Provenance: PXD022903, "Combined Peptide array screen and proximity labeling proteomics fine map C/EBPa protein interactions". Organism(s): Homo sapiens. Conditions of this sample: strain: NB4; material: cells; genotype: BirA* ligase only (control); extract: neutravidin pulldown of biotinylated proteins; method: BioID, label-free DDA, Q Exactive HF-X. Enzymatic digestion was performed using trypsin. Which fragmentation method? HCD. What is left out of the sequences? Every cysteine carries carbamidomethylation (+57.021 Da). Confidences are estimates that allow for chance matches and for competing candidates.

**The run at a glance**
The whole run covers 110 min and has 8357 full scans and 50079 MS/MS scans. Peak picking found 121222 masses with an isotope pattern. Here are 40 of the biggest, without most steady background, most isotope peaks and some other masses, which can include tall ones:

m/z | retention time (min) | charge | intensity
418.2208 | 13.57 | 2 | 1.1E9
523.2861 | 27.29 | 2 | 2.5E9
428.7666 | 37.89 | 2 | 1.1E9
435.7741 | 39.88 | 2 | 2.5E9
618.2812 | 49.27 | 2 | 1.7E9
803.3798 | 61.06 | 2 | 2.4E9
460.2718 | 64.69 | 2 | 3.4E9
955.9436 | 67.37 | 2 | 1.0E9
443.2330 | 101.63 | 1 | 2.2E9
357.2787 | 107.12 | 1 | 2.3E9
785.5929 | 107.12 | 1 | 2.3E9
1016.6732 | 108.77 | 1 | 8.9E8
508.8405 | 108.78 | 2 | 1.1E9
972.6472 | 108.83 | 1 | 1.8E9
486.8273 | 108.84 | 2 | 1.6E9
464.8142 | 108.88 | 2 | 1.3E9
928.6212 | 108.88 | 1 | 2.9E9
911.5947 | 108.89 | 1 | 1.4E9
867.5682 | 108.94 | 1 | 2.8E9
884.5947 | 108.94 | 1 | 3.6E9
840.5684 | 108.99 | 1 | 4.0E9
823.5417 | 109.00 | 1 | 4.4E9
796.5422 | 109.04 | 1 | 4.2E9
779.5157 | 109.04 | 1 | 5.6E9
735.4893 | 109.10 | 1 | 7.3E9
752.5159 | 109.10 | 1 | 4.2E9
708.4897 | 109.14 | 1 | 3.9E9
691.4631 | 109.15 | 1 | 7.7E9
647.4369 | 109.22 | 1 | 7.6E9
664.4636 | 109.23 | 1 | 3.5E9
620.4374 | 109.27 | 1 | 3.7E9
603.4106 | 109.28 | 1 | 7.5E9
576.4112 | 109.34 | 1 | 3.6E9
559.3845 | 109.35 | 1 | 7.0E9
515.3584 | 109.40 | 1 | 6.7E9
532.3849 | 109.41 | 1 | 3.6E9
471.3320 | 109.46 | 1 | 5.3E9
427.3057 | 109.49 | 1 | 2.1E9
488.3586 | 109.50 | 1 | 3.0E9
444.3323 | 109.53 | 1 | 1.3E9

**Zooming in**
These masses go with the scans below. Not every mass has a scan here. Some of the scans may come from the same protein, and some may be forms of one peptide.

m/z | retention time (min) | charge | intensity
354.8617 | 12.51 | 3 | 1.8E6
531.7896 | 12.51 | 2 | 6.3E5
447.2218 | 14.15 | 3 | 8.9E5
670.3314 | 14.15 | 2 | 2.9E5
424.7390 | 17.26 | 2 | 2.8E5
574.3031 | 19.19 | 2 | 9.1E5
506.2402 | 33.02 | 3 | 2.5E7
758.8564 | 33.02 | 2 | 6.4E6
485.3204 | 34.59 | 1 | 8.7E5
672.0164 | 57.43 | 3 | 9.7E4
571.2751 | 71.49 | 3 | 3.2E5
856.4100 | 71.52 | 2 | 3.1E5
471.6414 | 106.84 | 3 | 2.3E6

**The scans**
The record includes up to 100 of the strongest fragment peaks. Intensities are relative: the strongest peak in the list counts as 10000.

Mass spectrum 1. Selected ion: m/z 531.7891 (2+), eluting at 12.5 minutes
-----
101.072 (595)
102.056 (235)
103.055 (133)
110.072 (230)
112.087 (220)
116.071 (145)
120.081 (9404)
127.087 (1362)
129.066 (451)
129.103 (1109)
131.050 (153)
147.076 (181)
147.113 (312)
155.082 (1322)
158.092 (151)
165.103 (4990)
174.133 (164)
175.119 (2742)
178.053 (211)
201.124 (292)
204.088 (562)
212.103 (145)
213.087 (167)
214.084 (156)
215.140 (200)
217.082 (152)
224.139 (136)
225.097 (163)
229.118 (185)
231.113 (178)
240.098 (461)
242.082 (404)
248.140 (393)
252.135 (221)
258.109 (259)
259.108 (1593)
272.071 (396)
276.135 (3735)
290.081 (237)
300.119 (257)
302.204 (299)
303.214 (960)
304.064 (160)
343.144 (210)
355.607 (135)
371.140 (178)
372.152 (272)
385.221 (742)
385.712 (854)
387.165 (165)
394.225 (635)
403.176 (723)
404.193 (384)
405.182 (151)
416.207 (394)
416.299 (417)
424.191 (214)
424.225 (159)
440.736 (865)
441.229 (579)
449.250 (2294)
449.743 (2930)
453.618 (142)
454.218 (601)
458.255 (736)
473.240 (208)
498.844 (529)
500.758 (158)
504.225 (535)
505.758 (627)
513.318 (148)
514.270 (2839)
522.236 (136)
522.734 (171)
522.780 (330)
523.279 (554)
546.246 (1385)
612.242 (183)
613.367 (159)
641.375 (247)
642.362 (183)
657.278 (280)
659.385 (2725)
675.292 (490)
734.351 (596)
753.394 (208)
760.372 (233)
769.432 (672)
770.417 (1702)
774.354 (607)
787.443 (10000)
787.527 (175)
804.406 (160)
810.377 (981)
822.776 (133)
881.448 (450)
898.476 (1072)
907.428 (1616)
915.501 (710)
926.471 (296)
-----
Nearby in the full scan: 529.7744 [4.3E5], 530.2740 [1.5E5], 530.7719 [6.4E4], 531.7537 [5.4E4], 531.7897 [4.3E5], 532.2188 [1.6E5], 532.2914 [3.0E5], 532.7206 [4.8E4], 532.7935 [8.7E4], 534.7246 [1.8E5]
Identified fragments: 175.119 (y1 +R) | 303.214 (y2 +K) | 416.299 (y3 +L) | 659.385 (y5 +EN) | 787.443 (y6 +Q) | 394.225 (y6 2+) | 915.501 (y7 +Q) | 458.255 (y7 2+) | 276.135 (b2 +FQ) | 404.193 (b3 +Q) | 158.092 (y1-NH3) | 513.318 (y4-NH3) | 641.375 (y5-H2O) | 642.362 (y5-NH3) | 769.432 (y6-H2O) | 770.417 (y6-NH3) | 385.221 (y6-H2O 2+) | 385.712 (y6-NH3 2+) | 898.476 (y7-NH3) | 449.250 (y7-H2O 2+) | 449.743 (y7-NH3 2+) | 259.108 (b2-NH3) | 387.165 (b3-NH3) | 248.140 (a2) | 522.780 (precursor-H2O 2+) | 523.279 (precursor-NH3 2+) | 240.098 (int(QE-H2O)) | 258.109 (int(QE)) | 372.152 (int(QEN)) | 101.072 (imm Q) | 102.056 (imm E) | 112.087 (imm R-NH3) | 120.081 (imm F)
Call: FQQENLKR, 0.99
Protein: Phosphoinositide 3-kinase adapter protein 1 (PIK3AP1, Q6ZUJ8)

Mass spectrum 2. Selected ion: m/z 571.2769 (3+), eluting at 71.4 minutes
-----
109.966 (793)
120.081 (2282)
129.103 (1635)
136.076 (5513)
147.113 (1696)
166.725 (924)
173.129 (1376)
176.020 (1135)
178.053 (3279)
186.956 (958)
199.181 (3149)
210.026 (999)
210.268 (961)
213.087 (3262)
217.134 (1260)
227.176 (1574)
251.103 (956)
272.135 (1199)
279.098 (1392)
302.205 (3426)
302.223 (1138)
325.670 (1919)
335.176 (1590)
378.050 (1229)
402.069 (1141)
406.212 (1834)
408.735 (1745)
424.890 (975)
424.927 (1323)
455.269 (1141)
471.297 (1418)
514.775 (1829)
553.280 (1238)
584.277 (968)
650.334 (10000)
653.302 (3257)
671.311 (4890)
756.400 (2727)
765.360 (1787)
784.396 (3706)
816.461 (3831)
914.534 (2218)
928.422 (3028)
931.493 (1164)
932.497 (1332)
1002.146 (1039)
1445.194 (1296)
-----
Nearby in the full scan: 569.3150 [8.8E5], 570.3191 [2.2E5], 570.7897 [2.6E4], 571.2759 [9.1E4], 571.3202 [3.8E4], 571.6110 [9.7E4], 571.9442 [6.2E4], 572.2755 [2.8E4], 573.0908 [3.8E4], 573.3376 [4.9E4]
Identified fragments: 147.113 (y1 +K) | 335.176 (y3 +GM) | 406.212 (y4 +A) | 553.280 (y5 +F) | 650.334 (y6 +P) | 325.670 (y6 2+) | 765.360 (y7 +D) | 928.422 (y8 +Y) | 272.135 (b2 +DR) | 584.277 (b5 +PQS) | 671.311 (b6 +S) | 784.396 (b7 +I) | 129.103 (y1-H2O) | 653.302 (b6-H2O) | 756.400 (a7) | 213.087 (int(DP)) | 251.103 (int(YD-CO)) | 279.098 (int(YD)) | 120.081 (imm F) | 136.076 (imm Y)
Call: DRPQSSIYDPFAGMK, 0.99
Protein: Phosphoinositide 3-kinase adapter protein 1 (PIK3AP1, Q6ZUJ8)

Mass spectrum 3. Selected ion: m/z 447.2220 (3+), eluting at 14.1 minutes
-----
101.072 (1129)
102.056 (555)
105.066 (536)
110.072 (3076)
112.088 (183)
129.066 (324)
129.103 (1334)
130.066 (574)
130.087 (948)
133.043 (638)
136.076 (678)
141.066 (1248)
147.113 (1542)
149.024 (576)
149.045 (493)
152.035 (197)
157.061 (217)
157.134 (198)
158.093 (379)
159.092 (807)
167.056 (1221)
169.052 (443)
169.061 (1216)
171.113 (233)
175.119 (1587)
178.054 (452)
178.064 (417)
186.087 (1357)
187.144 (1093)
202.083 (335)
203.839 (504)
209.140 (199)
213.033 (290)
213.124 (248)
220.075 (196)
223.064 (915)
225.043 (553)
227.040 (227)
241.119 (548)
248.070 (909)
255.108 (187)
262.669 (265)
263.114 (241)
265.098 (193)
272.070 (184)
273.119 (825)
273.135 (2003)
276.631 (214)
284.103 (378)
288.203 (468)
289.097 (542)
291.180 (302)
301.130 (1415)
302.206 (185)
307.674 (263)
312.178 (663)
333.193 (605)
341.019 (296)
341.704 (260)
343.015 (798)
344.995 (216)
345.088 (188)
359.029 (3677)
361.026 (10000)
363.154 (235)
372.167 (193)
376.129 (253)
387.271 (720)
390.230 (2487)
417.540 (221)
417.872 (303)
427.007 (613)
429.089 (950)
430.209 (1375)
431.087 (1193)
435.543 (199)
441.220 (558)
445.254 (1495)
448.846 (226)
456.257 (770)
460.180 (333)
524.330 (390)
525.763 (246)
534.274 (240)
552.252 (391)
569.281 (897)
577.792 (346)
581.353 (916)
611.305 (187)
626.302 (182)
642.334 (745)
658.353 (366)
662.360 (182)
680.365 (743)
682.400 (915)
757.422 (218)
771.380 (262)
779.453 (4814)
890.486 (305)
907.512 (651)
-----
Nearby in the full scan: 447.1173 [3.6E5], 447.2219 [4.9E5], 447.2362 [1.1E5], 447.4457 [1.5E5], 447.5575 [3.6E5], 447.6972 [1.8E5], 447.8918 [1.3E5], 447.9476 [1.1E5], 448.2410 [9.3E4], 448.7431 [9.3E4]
Identified fragments: 175.119 (y1 +R) | 312.178 (y2 +H) | 441.220 (y3 +E) | 569.281 (y4 +Q) | 456.257 (b4) | 642.334 (b5 +W) | 771.380 (b6 +E) | 158.093 (y1-NH3) | 552.252 (y4-NH3) | 276.631 (y4-NH3 2+) | 101.072 (imm Q) | 102.056 (imm E) | 110.072 (imm H) | 112.088 (imm R-NH3) | 159.092 (imm W)
Call: VRAEWEQEHR, 0.90
Protein: Proline-serine-threonine phosphatase-interacting protein 1 (PSTPIP1, O43586)

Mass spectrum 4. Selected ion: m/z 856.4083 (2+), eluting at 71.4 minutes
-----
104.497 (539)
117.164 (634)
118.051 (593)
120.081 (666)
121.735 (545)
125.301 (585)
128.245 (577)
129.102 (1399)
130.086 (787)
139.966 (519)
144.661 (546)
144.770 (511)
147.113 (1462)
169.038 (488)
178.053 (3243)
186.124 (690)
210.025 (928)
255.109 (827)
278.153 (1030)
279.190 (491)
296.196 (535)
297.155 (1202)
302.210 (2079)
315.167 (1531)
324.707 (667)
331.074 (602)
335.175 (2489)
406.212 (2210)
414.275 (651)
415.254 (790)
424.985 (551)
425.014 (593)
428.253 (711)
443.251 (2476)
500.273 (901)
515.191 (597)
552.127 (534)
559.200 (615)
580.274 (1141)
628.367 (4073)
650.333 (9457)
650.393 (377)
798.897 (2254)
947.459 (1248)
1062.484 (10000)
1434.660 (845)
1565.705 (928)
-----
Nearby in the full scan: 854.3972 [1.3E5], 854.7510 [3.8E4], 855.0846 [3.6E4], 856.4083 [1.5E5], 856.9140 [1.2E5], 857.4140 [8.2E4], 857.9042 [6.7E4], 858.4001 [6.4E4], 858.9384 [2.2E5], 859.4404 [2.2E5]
Same neutral mass as scan 2, at another charge and at about the same time. Shared peaks include that scan's y1, y3, y4 and y6.
Identified fragments: 147.113 (y1 +K) | 278.153 (y2 +M) | 335.175 (y3 +G) | 406.212 (y4 +A) | 650.333 (y6 +PF) | 798.897 (y14 2+) | 947.459 (b8) | 1062.484 (b9 +D) | 580.274 (b10 2+ +P) | 1434.660 (b13 +FAG) | 1565.705 (b14 +M) | 129.102 (y1-H2O) | 130.086 (y1-NH3) | 255.109 (b2-NH3) | 120.081 (imm F)
Call: DRPQSSIYDPFAGMK, 0.99
Protein: Phosphoinositide 3-kinase adapter protein 1 (PIK3AP1, Q6ZUJ8)

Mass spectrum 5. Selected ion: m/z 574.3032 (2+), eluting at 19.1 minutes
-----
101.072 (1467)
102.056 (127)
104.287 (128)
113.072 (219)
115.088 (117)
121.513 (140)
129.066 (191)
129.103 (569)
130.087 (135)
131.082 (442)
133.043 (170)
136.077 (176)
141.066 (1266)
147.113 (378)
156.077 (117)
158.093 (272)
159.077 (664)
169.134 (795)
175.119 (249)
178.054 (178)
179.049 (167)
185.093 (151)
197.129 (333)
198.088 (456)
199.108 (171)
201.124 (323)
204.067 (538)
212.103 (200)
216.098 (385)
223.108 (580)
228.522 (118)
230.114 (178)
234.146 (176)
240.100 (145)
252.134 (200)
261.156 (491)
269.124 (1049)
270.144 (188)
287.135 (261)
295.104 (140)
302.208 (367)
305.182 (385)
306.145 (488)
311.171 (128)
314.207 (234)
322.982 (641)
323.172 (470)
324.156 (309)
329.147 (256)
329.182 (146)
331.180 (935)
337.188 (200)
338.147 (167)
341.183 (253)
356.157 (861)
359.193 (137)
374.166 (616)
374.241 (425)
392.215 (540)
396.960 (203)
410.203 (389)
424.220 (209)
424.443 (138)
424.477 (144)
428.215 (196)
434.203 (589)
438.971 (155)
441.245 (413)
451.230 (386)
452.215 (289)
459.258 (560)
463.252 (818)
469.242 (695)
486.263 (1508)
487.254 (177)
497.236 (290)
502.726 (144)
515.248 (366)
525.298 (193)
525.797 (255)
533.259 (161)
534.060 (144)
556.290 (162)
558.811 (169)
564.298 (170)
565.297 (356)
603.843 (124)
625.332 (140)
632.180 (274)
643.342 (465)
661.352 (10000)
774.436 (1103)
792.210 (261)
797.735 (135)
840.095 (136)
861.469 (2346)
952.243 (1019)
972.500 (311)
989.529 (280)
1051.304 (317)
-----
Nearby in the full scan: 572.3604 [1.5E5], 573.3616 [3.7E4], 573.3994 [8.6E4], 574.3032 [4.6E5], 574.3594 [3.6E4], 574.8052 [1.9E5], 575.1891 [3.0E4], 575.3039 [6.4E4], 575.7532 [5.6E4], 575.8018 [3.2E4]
Identified fragments: 147.113 (y1 +K) | 234.146 (y2 +S) | 305.182 (y3 +A) | 392.215 (y4 +S) | 463.252 (y5 +A) | 564.298 (y6 +T) | 661.352 (y7 +P) | 331.180 (y7 2+) | 774.436 (y8 +L) | 861.469 (y9 +S) | 989.529 (y10 +Q) | 159.077 (b2 +GT) | 287.135 (b3 +Q) | 374.166 (b4 +S) | 487.254 (b5 +L) | 129.103 (y1-H2O) | 130.087 (y1-NH3) | 643.342 (y7-H2O) | 972.500 (y10-NH3) | 486.263 (y10-H2O 2+) | 141.066 (b2-H2O) | 269.124 (b3-H2O) | 356.157 (b4-H2O) | 469.242 (b5-H2O) | 131.082 (a2) | 459.258 (a5) | 565.297 (precursor-H2O 2+) | 198.088 (int(QS-H2O)) | 199.108 (int(PT)) | 201.124 (int(SL)) | 212.103 (int(TQ-H2O)) | 216.098 (int(QS)) | 230.114 (int(TQ)) | 252.134 (int(PTA-H2O)) | 270.144 (int(PTA)) | 311.171 (int(QSL-H2O)) | 329.182 (int(QSL)) | 428.215 (int(PTASA)) | 515.248 (int(PTASAS)) | 101.072 (imm Q)
Call: GTQSLPTASASK, 0.99
Protein: Lipid droplet-regulating VLDL assembly factor AUP1 (AUP1, Q9Y679)

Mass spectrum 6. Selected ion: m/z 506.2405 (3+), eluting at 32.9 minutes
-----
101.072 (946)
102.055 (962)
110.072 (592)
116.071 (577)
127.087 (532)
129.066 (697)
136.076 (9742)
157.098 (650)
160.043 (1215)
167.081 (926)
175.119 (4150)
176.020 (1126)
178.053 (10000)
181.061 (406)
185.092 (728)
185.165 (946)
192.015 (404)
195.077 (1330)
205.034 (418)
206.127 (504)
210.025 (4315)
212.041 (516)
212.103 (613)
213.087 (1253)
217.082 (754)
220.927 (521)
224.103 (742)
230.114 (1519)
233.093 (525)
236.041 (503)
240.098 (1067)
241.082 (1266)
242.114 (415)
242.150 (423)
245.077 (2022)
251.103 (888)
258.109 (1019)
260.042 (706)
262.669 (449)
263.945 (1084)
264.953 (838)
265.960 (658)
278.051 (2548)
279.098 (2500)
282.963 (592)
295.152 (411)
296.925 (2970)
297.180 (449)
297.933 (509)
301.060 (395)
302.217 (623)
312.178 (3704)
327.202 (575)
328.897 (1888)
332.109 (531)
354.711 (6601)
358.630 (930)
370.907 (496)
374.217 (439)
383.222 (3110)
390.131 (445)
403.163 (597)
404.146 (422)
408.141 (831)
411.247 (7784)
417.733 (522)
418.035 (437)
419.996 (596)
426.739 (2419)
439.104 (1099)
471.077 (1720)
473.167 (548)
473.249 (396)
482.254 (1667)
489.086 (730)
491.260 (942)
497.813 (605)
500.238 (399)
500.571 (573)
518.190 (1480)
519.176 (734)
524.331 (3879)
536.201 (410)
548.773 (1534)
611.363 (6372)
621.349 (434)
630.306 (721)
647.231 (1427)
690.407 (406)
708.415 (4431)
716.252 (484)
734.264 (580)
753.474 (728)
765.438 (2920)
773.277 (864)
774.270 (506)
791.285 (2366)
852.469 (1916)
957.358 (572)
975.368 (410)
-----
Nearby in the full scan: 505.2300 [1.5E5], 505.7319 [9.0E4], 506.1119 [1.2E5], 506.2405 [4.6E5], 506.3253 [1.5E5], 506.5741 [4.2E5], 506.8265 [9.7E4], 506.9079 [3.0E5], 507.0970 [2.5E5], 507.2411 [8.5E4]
Identified fragments: 175.119 (y1 +R) | 312.178 (y2 +H) | 411.247 (y3 +V) | 206.127 (y3 2+) | 524.331 (y4 +I) | 262.669 (y4 2+) | 611.363 (y5 +S) | 708.415 (y6 +P) | 354.711 (y6 2+) | 765.438 (y7 +G) | 383.222 (y7 2+) | 852.469 (y8 +S) | 426.739 (y8 2+) | 491.260 (y9 2+ +E) | 548.773 (y10 2+ +D) | 630.306 (y11 2+ +Y) | 258.109 (b2 +QE) | 536.201 (b4 +YD) | 295.152 (y2-NH3) | 297.180 (y5-H2O 2+) | 690.407 (y6-H2O) | 374.217 (y7-H2O 2+) | 417.733 (y8-H2O 2+) | 482.254 (y9-H2O 2+) | 240.098 (b2-H2O) | 241.082 (b2-NH3) | 403.163 (b3-H2O) | 404.146 (b3-NH3) | 518.190 (b4-H2O) | 519.176 (b4-NH3) | 647.231 (b5-H2O) | 734.264 (b6-H2O) | 791.285 (b7-H2O) | 975.368 (b9-H2O) | 101.072 (a1) | 230.114 (a2) | 500.238 (precursor-H2O 3+) | 157.098 (int(PS-CO)) | 167.081 (int(PS-H2O)) | 185.092 (int(PS)) | 217.082 (int(ES)) | 224.103 (int(SGP-H2O)) | 242.114 (int(SGP)) | 245.077 (int(DE)) | 251.103 (int(YD-CO)) | 279.098 (int(YD)) | 332.109 (int(DES)) | 390.131 (int(EYD-H2O)) | 408.141 (int(EYD)) | 102.055 (imm E) | 110.072 (imm H) | 136.076 (imm Y) | 500.571 (precursor-H2O 3+ isotope)
Call: QEYDESGPSIVHR, 0.99
Protein: Actin, cytoplasmic 1 (ACTB, P60709) (or a close relative)

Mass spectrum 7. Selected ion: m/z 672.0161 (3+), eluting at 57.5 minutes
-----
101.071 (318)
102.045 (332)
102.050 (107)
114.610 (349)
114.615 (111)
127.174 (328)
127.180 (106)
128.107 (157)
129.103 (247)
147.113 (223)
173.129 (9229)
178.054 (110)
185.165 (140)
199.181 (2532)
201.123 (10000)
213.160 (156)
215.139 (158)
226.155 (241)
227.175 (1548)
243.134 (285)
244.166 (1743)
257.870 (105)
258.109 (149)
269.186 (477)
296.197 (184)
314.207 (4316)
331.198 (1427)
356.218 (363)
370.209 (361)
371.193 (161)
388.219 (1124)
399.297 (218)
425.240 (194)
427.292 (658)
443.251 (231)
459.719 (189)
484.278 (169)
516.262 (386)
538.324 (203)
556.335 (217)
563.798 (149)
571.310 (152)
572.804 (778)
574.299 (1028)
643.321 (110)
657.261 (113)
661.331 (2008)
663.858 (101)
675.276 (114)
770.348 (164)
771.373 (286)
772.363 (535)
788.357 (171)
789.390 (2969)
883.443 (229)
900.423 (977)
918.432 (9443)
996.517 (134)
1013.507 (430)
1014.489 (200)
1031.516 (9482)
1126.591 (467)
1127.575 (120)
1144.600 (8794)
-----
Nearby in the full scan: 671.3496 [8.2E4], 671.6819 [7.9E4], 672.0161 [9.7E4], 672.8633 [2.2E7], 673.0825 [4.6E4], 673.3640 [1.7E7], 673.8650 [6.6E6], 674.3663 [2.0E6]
Identified fragments: 1013.507 (y8) | 571.310 (y9 2+ +K) | 258.109 (b2 +QE) | 1127.575 (b9) | 101.071 (a1)
Call: QESLQERKQALYEYAR with an M+2 precursor, 0.35; IISLWSKSSFDGASLASDK with an M+2 precursor, 0.05
Protein: Lipid droplet-regulating VLDL assembly factor AUP1 (AUP1, Q9Y679), if the peptide is right

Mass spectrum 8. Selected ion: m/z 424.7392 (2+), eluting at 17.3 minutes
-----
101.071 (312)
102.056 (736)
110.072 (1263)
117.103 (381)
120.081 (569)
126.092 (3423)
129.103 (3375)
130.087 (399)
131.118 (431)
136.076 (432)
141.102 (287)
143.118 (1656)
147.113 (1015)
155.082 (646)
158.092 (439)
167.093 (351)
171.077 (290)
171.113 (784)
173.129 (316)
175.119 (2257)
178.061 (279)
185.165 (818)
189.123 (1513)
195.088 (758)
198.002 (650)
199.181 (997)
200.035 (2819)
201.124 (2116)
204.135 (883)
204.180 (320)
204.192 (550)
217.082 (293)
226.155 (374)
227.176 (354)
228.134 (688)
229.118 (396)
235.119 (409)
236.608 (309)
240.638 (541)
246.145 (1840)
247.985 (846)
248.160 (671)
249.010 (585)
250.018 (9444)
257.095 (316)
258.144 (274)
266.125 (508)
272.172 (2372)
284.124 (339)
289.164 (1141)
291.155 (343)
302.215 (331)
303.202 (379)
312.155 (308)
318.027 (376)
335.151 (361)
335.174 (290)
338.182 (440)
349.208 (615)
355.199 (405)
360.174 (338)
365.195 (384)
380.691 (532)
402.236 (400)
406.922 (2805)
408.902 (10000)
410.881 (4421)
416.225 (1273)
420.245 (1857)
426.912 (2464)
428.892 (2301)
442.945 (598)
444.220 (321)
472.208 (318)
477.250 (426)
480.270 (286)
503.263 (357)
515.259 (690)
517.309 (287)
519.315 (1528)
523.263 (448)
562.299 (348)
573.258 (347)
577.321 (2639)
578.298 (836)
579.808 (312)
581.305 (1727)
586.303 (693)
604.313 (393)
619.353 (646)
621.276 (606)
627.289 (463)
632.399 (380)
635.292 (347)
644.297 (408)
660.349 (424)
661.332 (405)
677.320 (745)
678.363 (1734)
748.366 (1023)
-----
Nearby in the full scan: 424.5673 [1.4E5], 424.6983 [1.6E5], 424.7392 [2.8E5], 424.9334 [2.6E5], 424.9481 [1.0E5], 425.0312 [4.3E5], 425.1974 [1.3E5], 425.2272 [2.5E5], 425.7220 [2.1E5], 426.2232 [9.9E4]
Identified fragments: 147.113 (y1 +K) | 248.160 (y2 +T) | 349.208 (y3 +T) | 420.245 (y4 +A) | 519.315 (y5 +V) | 632.399 (y6 +I) | 217.082 (b2 +ES) | 129.103 (y1-H2O) | 130.087 (y1-NH3) | 402.236 (y4-H2O) | 312.155 (b3-H2O) | 102.056 (a1) | 416.225 (precursor-NH3 2+)
Call: ESIVATTK, 0.90
Protein: Mis18-binding protein 1 (MIS18BP1, Q6P0N0)

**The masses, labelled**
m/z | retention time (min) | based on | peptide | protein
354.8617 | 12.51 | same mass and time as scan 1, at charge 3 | FQQENLKR | PIK3AP1
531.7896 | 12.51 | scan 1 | FQQENLKR | PIK3AP1
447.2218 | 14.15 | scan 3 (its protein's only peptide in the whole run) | VRAEWEQEHR | PSTPIP1 (rests on one peptide)
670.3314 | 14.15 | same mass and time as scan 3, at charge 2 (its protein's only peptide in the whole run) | VRAEWEQEHR | PSTPIP1 (rests on one peptide)
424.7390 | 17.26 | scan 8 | ESIVATTK | MIS18BP1
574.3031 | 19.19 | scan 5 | GTQSLPTASASK | AUP1
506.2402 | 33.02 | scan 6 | QEYDESGPSIVHR | ACTB (or a close relative)
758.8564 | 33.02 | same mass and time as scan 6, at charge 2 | QEYDESGPSIVHR | ACTB (or a close relative)
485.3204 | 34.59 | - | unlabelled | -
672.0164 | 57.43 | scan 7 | QESLQERKQALYEYAR with an M+2 precursor (only a guess) | AUP1, if the peptide is right
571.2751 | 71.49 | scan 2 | DRPQSSIYDPFAGMK | PIK3AP1
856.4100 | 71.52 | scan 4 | DRPQSSIYDPFAGMK | PIK3AP1
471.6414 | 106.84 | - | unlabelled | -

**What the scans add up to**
- Scans 1, 2 and 4: 2 peptides of Phosphoinositide 3-kinase adapter protein 1 (PIK3AP1, Q6ZUJ8). These scans cover residues 587-601 and 645-652 of its 805 residues.